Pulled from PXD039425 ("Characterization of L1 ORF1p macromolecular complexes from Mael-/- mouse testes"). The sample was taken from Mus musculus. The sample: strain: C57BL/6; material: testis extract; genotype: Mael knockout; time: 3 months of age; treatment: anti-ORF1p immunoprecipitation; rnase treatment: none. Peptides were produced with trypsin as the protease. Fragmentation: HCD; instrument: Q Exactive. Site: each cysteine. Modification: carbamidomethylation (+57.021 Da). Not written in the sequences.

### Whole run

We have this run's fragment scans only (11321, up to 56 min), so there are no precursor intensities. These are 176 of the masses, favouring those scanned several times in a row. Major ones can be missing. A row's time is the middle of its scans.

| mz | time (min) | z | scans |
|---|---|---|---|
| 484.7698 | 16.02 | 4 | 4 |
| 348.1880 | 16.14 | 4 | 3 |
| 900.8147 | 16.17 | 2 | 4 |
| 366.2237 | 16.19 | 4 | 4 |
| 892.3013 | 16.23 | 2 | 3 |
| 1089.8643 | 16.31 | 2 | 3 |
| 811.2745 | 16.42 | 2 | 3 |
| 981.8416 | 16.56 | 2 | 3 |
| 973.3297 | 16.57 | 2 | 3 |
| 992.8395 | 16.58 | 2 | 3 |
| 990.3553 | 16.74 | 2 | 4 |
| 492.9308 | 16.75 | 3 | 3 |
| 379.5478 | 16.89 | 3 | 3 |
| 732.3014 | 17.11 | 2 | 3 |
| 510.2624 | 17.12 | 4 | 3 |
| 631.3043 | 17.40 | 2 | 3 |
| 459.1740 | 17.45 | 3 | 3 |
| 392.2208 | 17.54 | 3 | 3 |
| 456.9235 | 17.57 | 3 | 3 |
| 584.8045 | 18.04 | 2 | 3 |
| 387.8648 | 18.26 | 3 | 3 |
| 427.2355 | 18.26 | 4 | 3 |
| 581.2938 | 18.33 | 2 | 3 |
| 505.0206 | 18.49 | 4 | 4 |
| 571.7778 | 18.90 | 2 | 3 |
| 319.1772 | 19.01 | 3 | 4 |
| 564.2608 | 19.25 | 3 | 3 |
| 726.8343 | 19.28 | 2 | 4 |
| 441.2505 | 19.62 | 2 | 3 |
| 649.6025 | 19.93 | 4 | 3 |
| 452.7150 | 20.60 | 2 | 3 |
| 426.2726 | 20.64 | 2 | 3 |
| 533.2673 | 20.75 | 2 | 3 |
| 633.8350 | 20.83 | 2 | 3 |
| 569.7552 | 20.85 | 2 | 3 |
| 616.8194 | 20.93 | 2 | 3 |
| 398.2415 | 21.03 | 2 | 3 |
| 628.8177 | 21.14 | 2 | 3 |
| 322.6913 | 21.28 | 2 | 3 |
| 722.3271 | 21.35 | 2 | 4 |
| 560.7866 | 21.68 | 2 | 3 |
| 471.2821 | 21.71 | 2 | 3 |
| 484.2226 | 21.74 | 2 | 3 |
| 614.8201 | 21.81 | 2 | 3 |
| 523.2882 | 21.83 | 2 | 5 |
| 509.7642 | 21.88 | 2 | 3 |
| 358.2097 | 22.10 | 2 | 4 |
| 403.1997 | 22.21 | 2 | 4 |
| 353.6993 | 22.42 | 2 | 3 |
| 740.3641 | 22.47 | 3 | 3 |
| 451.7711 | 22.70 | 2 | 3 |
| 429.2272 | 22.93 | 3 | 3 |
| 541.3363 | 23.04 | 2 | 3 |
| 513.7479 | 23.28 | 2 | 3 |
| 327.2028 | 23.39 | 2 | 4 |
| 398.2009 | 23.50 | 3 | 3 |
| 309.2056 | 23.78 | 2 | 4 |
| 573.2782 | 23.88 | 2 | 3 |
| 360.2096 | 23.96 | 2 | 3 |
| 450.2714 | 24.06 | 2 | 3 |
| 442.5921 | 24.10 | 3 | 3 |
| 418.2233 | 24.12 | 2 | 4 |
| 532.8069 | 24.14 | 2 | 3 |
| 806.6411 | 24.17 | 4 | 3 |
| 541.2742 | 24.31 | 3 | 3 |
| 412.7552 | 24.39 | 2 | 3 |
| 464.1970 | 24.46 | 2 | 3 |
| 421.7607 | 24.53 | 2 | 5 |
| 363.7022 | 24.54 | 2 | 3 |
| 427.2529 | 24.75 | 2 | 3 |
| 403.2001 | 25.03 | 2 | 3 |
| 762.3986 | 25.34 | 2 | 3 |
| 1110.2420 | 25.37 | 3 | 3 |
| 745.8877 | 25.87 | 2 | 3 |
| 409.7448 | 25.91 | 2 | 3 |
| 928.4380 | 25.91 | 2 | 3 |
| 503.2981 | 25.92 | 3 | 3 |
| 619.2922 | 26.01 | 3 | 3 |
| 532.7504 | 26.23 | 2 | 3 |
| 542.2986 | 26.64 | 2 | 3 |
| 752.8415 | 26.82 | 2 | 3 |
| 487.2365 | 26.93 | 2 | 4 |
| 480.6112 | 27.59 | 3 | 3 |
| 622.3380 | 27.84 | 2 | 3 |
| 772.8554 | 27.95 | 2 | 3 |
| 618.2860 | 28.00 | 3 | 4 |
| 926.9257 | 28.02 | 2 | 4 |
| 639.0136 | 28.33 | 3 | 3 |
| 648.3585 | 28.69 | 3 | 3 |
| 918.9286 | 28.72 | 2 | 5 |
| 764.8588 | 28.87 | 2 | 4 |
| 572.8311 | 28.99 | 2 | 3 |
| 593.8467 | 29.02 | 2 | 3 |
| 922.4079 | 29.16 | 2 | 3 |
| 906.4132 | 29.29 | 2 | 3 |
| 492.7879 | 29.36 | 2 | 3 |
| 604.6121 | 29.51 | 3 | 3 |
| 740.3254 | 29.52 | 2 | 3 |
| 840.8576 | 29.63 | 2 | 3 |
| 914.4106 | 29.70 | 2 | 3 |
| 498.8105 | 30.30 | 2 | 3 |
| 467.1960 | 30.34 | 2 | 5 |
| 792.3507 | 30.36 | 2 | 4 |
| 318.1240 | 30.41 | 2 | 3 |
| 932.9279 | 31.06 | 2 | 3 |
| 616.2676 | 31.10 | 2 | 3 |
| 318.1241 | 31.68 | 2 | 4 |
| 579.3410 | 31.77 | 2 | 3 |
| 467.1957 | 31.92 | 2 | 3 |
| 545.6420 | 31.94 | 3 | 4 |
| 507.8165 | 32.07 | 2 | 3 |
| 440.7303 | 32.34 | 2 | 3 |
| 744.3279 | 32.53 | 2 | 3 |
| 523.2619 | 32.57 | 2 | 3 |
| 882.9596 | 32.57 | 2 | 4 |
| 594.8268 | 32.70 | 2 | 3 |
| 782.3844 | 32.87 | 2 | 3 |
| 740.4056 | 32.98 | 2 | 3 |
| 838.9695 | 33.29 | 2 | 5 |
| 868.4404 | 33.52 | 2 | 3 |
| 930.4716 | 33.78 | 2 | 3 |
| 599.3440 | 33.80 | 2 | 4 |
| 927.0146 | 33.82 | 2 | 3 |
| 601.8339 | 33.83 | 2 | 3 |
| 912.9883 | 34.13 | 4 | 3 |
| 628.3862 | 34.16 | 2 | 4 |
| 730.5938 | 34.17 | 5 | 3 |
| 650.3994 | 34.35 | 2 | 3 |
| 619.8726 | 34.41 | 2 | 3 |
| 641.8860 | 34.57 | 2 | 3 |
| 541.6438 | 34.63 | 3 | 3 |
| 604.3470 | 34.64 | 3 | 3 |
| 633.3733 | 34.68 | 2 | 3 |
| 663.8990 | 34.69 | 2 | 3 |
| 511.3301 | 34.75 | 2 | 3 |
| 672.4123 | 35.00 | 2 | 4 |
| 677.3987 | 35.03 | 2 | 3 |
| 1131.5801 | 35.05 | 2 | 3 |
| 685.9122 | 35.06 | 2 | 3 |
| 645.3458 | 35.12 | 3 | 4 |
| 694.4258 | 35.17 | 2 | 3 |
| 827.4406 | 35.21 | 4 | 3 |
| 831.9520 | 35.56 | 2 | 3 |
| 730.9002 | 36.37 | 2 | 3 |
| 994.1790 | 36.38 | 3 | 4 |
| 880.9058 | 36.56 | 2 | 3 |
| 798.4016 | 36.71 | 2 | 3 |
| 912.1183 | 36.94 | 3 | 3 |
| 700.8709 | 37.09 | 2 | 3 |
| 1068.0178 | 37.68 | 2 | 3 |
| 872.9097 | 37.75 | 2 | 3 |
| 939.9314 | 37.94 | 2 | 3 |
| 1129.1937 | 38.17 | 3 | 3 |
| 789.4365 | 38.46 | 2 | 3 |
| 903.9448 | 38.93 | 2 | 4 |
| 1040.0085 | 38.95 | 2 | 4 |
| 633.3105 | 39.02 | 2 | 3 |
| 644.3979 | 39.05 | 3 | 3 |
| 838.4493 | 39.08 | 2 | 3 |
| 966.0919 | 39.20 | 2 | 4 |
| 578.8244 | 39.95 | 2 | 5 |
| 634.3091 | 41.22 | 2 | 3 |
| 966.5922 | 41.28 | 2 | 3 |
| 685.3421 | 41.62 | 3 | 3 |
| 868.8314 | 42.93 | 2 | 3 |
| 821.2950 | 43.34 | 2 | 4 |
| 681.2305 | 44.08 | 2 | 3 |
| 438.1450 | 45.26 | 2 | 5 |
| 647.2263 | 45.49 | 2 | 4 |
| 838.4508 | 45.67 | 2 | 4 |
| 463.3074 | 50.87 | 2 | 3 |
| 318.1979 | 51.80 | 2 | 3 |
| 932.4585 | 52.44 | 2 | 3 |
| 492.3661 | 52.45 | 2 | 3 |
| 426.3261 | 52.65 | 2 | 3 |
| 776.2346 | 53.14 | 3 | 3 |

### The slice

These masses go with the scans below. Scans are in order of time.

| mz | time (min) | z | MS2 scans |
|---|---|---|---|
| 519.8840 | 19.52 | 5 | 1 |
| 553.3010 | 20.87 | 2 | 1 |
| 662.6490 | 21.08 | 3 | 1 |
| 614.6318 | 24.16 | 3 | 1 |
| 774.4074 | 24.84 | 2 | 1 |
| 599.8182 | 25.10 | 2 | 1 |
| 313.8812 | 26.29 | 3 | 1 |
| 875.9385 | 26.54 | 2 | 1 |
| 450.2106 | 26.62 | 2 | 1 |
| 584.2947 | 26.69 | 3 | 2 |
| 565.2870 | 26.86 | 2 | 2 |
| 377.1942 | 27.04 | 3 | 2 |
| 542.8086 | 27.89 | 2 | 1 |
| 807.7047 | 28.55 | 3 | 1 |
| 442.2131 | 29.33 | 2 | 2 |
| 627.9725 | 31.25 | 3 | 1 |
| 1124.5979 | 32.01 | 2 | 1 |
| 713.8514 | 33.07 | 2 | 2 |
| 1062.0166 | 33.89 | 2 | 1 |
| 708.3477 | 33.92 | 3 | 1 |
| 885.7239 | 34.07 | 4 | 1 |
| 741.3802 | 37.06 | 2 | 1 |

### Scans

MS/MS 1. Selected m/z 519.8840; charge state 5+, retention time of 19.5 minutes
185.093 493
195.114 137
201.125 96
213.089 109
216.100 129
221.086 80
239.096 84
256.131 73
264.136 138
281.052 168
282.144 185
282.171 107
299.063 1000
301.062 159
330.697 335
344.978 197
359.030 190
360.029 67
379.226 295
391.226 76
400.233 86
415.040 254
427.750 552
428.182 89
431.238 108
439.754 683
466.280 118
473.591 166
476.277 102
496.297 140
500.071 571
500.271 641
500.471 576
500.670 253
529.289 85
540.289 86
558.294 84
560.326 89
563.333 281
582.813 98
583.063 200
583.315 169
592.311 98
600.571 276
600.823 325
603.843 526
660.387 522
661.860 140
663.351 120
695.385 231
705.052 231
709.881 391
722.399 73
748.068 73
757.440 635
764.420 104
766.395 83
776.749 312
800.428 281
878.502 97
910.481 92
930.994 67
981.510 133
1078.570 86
Best hit: VPASQPRPESKPDSQIPPQRPQR
Estimated confidence: fairly confident, 90%
Ions assigned: 256.131 internal PAS | 391.226 y6 2+ | 400.233 y3 | 428.182 internal PDSQ | 431.238 y7-NH3 2+ | 439.754 y7 2+ | 473.591 y12 3+ | 496.297 y8 2+ | 500.071 y22 5+ | 500.271 y22 5+ M+1 | 500.471 y22 5+ M+2 | 500.670 y22 5+ M+3 | 560.326 y9 2+ | 603.843 y10 2+ | 695.385 internal PRPESK | 705.052 y18 3+ | 709.881 y12 2+ | 764.420 y6-NH3 | 776.749 y20 3+ | 800.428 y21 3+ | 878.502 y7
Probable second peptide in the scan: SPPPPPPPPR/2 at m/z 519.79, with 185.093 b2 | 466.280 y4 | 563.333 y5 | 660.387 y6 | 757.440 y7

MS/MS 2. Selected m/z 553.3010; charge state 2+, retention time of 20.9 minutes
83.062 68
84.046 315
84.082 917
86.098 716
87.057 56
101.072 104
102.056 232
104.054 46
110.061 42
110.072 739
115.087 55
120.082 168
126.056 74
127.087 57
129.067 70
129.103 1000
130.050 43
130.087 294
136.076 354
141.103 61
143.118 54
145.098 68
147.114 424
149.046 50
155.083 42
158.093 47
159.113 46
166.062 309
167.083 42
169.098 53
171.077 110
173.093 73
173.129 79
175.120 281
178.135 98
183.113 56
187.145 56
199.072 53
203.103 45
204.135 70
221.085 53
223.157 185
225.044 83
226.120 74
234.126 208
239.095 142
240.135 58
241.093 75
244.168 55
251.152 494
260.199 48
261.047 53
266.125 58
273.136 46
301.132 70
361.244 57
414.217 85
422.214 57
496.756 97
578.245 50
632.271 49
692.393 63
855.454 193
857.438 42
Best hit: LHYTTETIK
Estimated confidence: confident, 99%
Ions assigned: 84.046 imm(E-H2O) | 84.082 imm(K-NH3) | 86.098 imm(L/I) | 102.056 imm(E) | 110.072 imm(H) | 129.103 y1-H2O | 130.087 y1-NH3 | 136.076 imm(Y) | 147.114 y1 | 223.157 a2 | 251.152 b2 | 260.199 y2 | 361.244 y3 | 414.217 b3 | 496.756 y8 2+ | 692.393 y6 | 855.454 y7

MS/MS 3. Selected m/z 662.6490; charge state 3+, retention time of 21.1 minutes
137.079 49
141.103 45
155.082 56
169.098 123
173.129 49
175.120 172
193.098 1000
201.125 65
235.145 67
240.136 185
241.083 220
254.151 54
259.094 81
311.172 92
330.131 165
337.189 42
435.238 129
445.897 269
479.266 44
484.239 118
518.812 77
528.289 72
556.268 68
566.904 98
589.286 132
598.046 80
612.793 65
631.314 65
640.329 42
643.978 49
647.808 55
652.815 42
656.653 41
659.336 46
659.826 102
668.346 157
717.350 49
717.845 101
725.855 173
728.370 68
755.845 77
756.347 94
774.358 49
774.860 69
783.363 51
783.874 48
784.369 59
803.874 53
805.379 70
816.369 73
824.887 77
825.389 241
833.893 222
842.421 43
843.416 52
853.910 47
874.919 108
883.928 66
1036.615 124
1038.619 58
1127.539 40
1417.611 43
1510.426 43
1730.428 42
Best hit: GYVTDDGQGMGR(+14.02)GSRPYR
Estimated confidence: doubtful, 20%
Also possible: GYVTDDGQGMGRGSR(+14.02)PYR, doubtful, 20%; none of these, tentative, 60%
The site of the modification is ambiguous.
Ions assigned (top candidate): 173.129 internal VT-CO | 175.120 y1 | 193.098 a2 | 201.125 internal VT | 435.238 y3 | 556.268 y15 3+ | 589.286 y16 3+ | 631.314 y11-NH3 2+ | 656.653 prec-H2O 3+ | 659.336 y12-H2O 2+ | 659.826 y12-NH3 2+ | 668.346 y12 2+ | 717.350 y13-NH3 2+ | 725.855 y13 2+ | 774.358 y14-H2O 2+ | 774.860 y14-NH3 2+ | 783.363 y14 2+ | 816.369 b16-NH3 2+ | 824.887 b16 2+ | 825.389 y15-NH3 2+ | 833.893 y15 2+ | 874.919 y16-NH3 2+

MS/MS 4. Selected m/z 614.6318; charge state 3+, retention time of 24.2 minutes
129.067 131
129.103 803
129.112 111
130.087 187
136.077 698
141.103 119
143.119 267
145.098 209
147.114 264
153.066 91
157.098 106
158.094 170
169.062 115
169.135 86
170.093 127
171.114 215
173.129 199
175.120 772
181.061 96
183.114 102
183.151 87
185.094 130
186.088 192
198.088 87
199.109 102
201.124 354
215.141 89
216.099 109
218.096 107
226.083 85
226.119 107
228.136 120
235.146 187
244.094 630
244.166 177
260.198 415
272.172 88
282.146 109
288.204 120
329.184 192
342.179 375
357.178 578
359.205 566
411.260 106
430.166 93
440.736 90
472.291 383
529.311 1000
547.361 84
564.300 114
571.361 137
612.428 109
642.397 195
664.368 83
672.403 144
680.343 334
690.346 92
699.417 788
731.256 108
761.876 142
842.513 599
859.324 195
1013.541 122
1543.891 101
Best hit: NMM(+15.99)NHSQVGQGIGIPSR
Estimated confidence: leaning, 70%
Also possible: NM(+15.99)MNHSQVGQGIGIPSR, doubtful, 25%
The site of the modification is ambiguous.
Ions assigned (top candidate): 158.094 y1-NH3 | 175.120 y1 | 218.096 a2 | 228.136 y4-NH3 2+ | 342.179 y3-NH3 | 359.205 y3 | 430.166 b7 2+ | 472.291 y4 | 529.311 y5 | 642.397 y6 | 699.417 y7 | 859.324 b7

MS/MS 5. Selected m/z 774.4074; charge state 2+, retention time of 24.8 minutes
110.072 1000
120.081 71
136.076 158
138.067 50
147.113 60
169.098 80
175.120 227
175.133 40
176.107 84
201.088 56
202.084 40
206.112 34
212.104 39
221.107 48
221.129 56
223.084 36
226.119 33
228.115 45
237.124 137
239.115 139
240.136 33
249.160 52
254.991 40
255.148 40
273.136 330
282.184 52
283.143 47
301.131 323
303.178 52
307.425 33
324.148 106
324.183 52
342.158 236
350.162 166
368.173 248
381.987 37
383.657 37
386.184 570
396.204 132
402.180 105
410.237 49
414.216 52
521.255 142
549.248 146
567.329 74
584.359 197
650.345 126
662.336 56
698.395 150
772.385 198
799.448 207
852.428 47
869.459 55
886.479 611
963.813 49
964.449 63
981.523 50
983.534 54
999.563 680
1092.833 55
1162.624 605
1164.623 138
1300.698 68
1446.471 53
Best hit: FTHYLSTNPALQR
Estimated confidence: confident, 99%
Ions assigned: 110.072 imm(H) | 120.081 imm(F) | 136.076 imm(Y) | 169.098 internal PA | 175.120 y1 | 212.104 internal NP | 221.129 a2 | 239.115 internal TH | 273.136 internal HY-CO | 282.184 internal PAL | 283.143 internal NPA | 301.131 internal HY | 303.178 y2 | 368.173 b3-H2O | 386.184 b3 | 402.180 internal THY | 414.216 internal HYL | 521.255 a4 | 549.248 b4 | 567.329 y5-NH3 | 584.359 y5 | 650.345 y11 2+ | 662.336 b5 | 698.395 y6 | 799.448 y7 | 869.459 y8-NH3 | 886.479 y8 | 964.449 b8 | 999.563 y9 | 1162.624 y10

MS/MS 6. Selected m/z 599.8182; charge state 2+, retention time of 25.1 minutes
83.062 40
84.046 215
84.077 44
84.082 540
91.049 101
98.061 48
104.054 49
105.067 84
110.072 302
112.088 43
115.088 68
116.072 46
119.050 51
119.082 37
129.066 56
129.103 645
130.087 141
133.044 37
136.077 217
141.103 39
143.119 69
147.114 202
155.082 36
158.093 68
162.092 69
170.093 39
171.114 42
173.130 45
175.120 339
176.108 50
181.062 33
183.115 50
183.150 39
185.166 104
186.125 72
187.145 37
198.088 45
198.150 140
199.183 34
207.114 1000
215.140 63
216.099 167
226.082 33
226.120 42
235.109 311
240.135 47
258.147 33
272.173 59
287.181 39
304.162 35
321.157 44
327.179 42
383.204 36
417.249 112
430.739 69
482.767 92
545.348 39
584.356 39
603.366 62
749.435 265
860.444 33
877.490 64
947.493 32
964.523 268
Best hit: SFSQFGKLER
Estimated confidence: confident, 99%
Ions assigned: 84.046 imm(E-H2O) | 84.082 imm(K-NH3) | 112.088 imm(R-NH3) | 158.093 y1-NH3 | 175.120 y1 | 207.114 a2 | 235.109 b2 | 304.162 y2 | 417.249 y3 | 430.739 y7-NH3 2+ | 482.767 y8 2+ | 545.348 y4 | 584.356 y5-H2O | 749.435 y6 | 877.490 y7 | 947.493 y8-NH3 | 964.523 y8

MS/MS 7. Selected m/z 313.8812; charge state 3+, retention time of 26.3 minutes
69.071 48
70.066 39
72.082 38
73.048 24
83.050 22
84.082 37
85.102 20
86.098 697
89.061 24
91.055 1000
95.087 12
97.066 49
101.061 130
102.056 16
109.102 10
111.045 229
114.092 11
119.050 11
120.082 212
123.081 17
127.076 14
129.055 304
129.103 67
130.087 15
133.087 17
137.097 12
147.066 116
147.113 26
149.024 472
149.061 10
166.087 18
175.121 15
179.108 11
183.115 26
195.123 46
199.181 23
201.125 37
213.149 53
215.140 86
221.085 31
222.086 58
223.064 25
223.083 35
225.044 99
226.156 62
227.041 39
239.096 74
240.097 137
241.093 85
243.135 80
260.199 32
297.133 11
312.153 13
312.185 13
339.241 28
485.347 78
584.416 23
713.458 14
Best hit: ILEVPKLK
Estimated confidence: confident, 98%
Ions assigned: 70.066 imm(P) | 72.082 imm(V) | 84.082 imm(K-NH3) | 86.098 imm(L/I) | 102.056 imm(E) | 129.103 y1-H2O | 130.087 y1-NH3 | 147.113 y1 | 199.181 a2 | 260.199 y2 | 485.347 y4 | 584.416 y5 | 713.458 y6

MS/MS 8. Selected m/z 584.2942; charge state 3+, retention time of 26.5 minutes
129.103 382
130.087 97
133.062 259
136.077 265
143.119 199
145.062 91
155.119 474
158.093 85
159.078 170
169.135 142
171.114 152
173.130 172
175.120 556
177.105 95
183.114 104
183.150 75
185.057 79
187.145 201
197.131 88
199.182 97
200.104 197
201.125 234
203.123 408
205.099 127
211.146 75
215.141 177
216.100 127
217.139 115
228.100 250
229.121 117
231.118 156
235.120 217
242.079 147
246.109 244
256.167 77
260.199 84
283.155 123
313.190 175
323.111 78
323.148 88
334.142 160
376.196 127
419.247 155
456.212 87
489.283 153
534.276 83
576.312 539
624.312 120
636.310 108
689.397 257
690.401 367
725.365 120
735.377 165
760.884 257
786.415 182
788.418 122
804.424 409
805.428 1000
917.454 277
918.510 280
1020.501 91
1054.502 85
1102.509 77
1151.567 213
Best hit: VMATTGGTNLRDDIMR
Estimated confidence: fairly confident, 90%
Ions assigned: 158.093 y1-NH3 | 175.120 y1 | 203.123 a2 | 231.118 b2 | 419.247 y3 | 534.276 y4 | 624.312 y11 2+ | 725.365 y13 2+ | 760.884 y14 2+

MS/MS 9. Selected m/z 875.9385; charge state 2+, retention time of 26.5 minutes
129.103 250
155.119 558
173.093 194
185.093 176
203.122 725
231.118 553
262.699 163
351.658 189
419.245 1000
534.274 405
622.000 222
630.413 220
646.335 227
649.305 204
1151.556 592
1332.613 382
The same neutral mass as scan 8, in a different charge state and at about the same time. Shared peaks include scan 8's b2, y3 and y4.
Best hit: VMATTGGTNLRDDIMR
Estimated confidence: fairly confident, 90%
Ions assigned: 173.093 internal AT | 203.122 a2 | 231.118 b2 | 419.245 y3 | 534.274 y4 | 649.305 y5

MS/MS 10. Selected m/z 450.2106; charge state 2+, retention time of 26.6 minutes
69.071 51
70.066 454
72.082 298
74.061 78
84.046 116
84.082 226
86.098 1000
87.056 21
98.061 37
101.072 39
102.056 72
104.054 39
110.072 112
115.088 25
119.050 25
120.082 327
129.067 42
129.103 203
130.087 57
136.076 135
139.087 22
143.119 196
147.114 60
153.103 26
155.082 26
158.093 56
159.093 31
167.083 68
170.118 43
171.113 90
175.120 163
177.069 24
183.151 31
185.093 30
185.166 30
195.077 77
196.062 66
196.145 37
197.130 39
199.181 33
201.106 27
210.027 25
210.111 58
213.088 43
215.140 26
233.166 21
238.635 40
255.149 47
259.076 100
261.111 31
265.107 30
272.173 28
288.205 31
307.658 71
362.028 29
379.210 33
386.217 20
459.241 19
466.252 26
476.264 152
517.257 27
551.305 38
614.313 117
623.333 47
Best hit: EM(+15.99)FPGFR
Estimated confidence: confident, 98%
Ions assigned: 70.066 imm(P) | 84.046 imm(E-H2O) | 102.056 a1 | 104.054 imm(M) | 120.082 imm(F) | 158.093 y1-NH3 | 175.120 y1 | 213.088 b2-CH4SO | 238.635 y4 2+ | 259.076 b2-H2O | 379.210 y3 | 459.241 y4-NH3 | 476.264 y4 | 623.333 y5

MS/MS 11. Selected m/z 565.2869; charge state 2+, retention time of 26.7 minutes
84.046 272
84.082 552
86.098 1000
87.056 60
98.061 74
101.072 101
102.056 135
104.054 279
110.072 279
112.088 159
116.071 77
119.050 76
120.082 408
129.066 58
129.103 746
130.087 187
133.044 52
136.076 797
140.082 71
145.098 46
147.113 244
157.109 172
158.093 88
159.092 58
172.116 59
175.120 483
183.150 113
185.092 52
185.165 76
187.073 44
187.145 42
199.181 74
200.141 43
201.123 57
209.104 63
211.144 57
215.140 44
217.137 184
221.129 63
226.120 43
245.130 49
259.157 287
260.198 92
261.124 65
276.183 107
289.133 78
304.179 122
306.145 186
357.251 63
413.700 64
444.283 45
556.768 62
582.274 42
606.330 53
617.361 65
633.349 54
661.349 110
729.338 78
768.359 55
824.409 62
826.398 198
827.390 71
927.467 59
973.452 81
Best hit: RFPPYYMR
Estimated confidence: confident, 99%
Ions assigned: 104.054 imm(M) | 112.088 imm(R-NH3) | 120.082 imm(F) | 136.076 imm(Y) | 157.109 y1-H2O | 158.093 y1-NH3 | 175.120 y1 | 276.183 a2 | 289.133 y2-NH3 | 304.179 b2 | 413.700 y6 2+ | 556.768 prec-NH3 2+ | 633.349 a5 | 661.349 b5 | 729.338 y5 | 824.409 b6 | 826.398 y6 | 973.452 y7

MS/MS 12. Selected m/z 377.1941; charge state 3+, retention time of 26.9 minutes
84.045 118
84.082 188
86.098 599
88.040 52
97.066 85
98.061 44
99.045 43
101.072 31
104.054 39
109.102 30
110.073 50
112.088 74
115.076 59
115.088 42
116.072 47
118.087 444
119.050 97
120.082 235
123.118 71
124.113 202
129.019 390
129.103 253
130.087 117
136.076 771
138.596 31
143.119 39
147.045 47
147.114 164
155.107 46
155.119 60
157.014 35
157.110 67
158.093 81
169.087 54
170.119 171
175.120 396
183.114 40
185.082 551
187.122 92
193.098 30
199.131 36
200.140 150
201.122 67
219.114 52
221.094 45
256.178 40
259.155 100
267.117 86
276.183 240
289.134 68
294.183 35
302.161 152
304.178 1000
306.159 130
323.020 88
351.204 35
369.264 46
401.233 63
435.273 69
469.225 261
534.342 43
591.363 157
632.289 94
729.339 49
The same neutral mass as scan 11, in a different charge state and at about the same time. Shared peaks include that scan's b2, y1 and y5.
Best hit: RFPPYYMR
Estimated confidence: confident, 99%
Ions assigned: 104.054 imm(M) | 112.088 imm(R-NH3) | 120.082 imm(F) | 136.076 imm(Y) | 157.110 y1-H2O | 158.093 y1-NH3 | 175.120 y1 | 201.122 b3 2+ | 276.183 a2 | 289.134 y2-NH3 | 304.178 b2 | 306.159 y2 | 401.233 b3 | 469.225 y3 | 632.289 y4 | 729.339 y5

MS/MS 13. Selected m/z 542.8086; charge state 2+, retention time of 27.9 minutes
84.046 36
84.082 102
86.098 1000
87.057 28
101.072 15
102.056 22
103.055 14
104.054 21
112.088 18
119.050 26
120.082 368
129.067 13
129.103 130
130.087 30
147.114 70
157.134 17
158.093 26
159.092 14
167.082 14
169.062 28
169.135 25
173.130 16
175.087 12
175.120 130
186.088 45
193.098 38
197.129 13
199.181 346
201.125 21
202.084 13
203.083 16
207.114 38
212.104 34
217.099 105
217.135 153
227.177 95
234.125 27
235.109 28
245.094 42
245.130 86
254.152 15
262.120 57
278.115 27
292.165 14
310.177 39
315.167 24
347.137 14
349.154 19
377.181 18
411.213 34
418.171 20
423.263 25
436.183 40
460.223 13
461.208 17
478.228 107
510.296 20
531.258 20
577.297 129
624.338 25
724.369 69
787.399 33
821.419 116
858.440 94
Best hit: LLAYNSLYK
Estimated confidence: confident, 99%
Ions assigned: 84.082 imm(K-NH3) | 86.098 imm(L/I) | 87.057 imm(N) | 129.103 y1-H2O | 130.087 y1-NH3 | 147.114 y1 | 173.130 internal SL-CO | 199.181 a2 | 201.125 internal SL | 202.084 internal NS | 207.114 internal AY-CO | 227.177 b2 | 235.109 internal AY | 278.115 internal YN | 292.165 y2-H2O | 310.177 y2 | 315.167 internal NSL | 349.154 internal AYN | 423.263 y3 | 436.183 internal AYNS | 510.296 y4 | 624.338 y5 | 787.399 y6 | 858.440 y7
Probable second peptide in the scan: FNPFVTSDR/2 at m/z 541.77, with 175.120 y1 | 262.120 b2 | 377.181 y3 | 478.228 y4 | 577.297 y5 | 724.369 y6 | 821.419 y7

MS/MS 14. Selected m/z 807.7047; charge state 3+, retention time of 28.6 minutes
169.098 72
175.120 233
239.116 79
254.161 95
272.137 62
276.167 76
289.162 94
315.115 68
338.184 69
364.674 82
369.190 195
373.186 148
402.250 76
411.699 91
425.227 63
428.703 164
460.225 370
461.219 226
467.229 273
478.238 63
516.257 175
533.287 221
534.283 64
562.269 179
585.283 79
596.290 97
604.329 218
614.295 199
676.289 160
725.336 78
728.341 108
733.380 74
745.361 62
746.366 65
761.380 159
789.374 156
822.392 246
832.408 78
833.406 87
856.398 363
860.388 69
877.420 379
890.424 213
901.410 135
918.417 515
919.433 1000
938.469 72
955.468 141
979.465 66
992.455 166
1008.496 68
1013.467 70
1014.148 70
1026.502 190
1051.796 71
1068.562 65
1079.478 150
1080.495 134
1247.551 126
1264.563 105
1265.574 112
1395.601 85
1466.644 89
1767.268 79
Best hit: HTVEFNQVAMANSDGSEAMLNR
Estimated confidence: confident, 99%
Ions assigned: 175.120 y1 | 239.116 b2 | 272.137 y2-NH3 | 289.162 y2 | 338.184 b3 | 364.674 b6 2+ | 402.250 y3 | 428.703 b7 2+ | 467.229 b4 | 478.238 b8 2+ | 516.257 y4-NH3 | 533.287 y4 | 596.290 b5-H2O | 604.329 y5 | 614.295 b5 | 728.341 b6 | 733.380 y6 | 856.398 b7 | 860.388 y8-NH3 | 877.420 y8 | 955.468 b8 | 992.455 y9 | 1008.496 b9-H2O | 1026.502 b9 | 1079.478 y10 | 1247.551 y12-NH3 | 1264.563 y12 | 1265.574 y12 M+1 | 1395.601 y13 | 1466.644 y14

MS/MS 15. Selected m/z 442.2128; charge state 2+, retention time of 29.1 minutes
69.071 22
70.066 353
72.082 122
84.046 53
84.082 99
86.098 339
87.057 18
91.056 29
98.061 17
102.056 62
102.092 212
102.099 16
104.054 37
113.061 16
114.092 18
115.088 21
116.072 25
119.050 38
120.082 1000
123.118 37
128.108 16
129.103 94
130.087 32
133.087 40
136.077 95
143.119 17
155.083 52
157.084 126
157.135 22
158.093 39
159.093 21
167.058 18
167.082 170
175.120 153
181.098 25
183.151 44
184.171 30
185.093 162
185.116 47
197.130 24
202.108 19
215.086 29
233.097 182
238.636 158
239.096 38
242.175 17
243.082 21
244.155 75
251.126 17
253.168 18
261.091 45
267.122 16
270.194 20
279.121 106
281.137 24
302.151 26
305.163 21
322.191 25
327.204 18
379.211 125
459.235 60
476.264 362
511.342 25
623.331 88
Against scan 10, this peptide measures about 16.00 Da lighter. The peaks in common include that scan's y1, y3, y4, y4 2+ and y5.
Best hit: EMFPGFR
Estimated confidence: confident, 98%
Ions assigned: 70.066 imm(P) | 84.046 imm(E-H2O) | 102.056 a1 | 104.054 imm(M) | 120.082 imm(F) | 155.083 internal PG | 158.093 y1-NH3 | 175.120 y1 | 233.097 a2 | 238.636 y4 2+ | 243.082 b2-H2O | 261.091 b2 | 302.151 internal FPG | 305.163 y2-NH3 | 322.191 y2 | 379.211 y3 | 459.235 y4-NH3 | 476.264 y4 | 623.331 y5

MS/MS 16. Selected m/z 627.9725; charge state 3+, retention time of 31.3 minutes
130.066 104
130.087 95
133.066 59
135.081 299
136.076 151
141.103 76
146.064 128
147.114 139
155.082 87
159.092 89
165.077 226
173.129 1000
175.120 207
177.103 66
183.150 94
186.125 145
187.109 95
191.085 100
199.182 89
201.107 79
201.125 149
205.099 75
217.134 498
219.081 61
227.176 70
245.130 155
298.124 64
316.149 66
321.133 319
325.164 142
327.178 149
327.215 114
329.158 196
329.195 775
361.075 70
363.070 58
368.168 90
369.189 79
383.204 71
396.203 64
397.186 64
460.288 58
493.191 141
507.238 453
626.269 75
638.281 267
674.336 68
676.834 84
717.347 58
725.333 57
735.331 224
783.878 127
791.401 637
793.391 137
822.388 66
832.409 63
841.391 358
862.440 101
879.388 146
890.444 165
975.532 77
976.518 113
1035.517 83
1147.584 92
Best hit: SIDVDRGFLSGPMGSGMR
Estimated confidence: confident, 99%
Ions assigned: 173.129 a2 | 175.120 y1 | 201.125 b2 | 316.149 b3 | 329.158 internal DRG | 368.168 y7 2+ | 507.238 y5 | 638.281 y6 | 676.834 y13 2+ | 725.333 y14-H2O 2+ | 735.331 y7 | 783.878 y15 2+ | 841.391 y16 2+ | 879.388 y9 | 890.444 b8 | 1147.584 b11

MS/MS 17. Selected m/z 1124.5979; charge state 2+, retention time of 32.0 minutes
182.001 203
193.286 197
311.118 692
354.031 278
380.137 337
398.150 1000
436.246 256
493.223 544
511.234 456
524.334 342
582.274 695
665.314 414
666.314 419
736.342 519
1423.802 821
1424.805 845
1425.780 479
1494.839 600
Best hit: (+42.01)-MHSLATAAPVPTALAQVDREK
Estimated confidence: fairly confident, 90%
Ions assigned: 311.118 b2 | 380.137 b3-H2O | 398.150 b3 | 493.223 b4-H2O | 511.234 b4 | 582.274 b5 | 665.314 b6-H2O | 736.342 b7-H2O | 1423.802 y13 | 1424.805 y13 M+1 | 1494.839 y14

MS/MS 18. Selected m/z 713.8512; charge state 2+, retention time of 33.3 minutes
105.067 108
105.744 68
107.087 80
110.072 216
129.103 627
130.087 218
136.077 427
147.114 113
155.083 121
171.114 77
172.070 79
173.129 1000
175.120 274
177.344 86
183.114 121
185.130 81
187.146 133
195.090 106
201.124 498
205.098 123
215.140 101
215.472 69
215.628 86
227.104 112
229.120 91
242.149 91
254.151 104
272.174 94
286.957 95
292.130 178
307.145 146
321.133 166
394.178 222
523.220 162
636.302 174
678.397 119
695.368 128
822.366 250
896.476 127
Best hit: SLFGSIGEIESCK
Estimated confidence: confident, 99%
Ions assigned: 129.103 y1-H2O | 130.087 y1-NH3 | 147.114 y1 | 171.114 internal IG | 173.129 a2 | 183.114 b2-H2O | 201.124 b2 | 205.098 internal FG | 292.130 internal FGS | 307.145 y2 | 394.178 y3 | 523.220 y4 | 636.302 y5 | 822.366 y7

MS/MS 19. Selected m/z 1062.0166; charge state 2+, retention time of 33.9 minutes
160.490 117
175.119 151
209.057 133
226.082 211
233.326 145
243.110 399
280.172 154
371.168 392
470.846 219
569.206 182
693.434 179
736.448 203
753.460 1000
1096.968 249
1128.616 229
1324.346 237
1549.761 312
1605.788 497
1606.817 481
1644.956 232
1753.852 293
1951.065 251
Best hit: NQQFGPYCGNGFPGPLTIR
Estimated confidence: fairly confident, 90%
Ions assigned: 175.119 y1 | 226.082 b2-NH3 | 243.110 b2 | 371.168 b3 | 753.460 y7 | 1128.616 y11 | 1605.788 y15

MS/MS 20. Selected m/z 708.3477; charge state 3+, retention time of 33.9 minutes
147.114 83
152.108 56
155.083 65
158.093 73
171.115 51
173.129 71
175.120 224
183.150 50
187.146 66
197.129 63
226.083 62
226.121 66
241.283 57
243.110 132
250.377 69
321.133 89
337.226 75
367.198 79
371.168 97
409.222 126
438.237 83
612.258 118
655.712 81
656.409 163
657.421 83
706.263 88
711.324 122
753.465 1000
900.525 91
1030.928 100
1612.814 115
Same neutral mass as scan 19, in a different charge state and at about the same time. The peaks in common include that scan's b2, b3, y1 and y7.
Best hit: NQQFGPYCGNGFPGPLTIR
Estimated confidence: fairly confident, 90%
Ions assigned: 155.083 internal GP | 158.093 y1-NH3 | 175.120 y1 | 226.083 b2-NH3 | 243.110 b2 | 371.168 b3 | 656.409 y6 | 753.465 y7 | 900.525 y8

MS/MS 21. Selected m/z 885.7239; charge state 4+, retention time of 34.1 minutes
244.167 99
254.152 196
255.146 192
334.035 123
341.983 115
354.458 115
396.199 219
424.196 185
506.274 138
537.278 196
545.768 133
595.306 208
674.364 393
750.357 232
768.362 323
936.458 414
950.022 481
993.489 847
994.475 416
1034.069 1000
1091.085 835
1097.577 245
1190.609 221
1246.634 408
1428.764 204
Best hit: SAAGHLGSSPAGPVGINPAPFARPTGTLGLNPASFPR
Estimated confidence: fairly confident, 90%
Ions assigned: 254.152 internal GPV | 255.146 y2-NH3 | 396.199 a5 | 424.196 b5 | 506.274 y4 | 537.278 b6 | 545.768 b13 2+ | 595.306 b14 2+ | 674.364 y6 | 750.357 b9-H2O | 768.362 b9 | 936.458 b11 | 950.022 y18 2+ | 993.489 b12 | 1034.069 y20 2+ | 1091.085 y21 2+ | 1246.634 b15

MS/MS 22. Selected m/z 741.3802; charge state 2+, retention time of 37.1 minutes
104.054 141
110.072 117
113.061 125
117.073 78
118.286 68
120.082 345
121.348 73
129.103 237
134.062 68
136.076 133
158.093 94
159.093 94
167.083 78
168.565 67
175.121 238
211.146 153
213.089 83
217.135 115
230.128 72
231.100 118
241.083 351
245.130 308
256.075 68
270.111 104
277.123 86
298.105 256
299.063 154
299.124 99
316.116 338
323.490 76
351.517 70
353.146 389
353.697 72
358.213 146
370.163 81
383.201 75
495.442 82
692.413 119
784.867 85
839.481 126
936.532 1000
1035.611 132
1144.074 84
Best hit: EEGMVPFIFVGTR
Estimated confidence: confident, 99%
Ions assigned: 104.054 imm(M) | 120.082 imm(F) | 158.093 y1-NH3 | 175.121 y1 | 217.135 internal PF-CO | 231.100 a2 | 241.083 b2-H2O | 245.130 internal PF | 298.105 b3-H2O | 316.116 b3 | 358.213 internal PFI | 692.413 y6 | 839.481 y7 | 936.532 y8 | 1035.611 y9

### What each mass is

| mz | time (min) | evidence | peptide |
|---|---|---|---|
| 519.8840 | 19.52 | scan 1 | VPASQPRPESKPDSQIPPQRPQR |
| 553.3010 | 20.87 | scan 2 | LHYTTETIK |
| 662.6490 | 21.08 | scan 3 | GYVTDDGQGMGR(+14.02)GSRPYR (only a guess) |
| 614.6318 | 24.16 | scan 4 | NMM(+15.99)NHSQVGQGIGIPSR (site uncertain) |
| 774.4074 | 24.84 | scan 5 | FTHYLSTNPALQR |
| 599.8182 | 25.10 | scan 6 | SFSQFGKLER |
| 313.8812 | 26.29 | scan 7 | ILEVPKLK |
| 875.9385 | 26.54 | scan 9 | VMATTGGTNLRDDIMR |
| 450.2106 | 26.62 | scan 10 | EM(+15.99)FPGFR |
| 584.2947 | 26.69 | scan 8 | VMATTGGTNLRDDIMR |
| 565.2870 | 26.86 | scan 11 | RFPPYYMR |
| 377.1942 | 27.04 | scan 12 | RFPPYYMR |
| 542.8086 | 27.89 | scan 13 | LLAYNSLYK |
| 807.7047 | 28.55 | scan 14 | HTVEFNQVAMANSDGSEAMLNR |
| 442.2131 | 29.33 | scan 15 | EMFPGFR |
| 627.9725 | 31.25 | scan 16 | SIDVDRGFLSGPMGSGMR |
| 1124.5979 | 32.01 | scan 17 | (+42.01)-MHSLATAAPVPTALAQVDREK |
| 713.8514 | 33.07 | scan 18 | SLFGSIGEIESCK |
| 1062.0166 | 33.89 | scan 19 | NQQFGPYCGNGFPGPLTIR |
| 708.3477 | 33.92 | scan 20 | NQQFGPYCGNGFPGPLTIR |
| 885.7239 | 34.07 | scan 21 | SAAGHLGSSPAGPVGINPAPFARPTGTLGLNPASFPR |
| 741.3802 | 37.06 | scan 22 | EEGMVPFIFVGTR |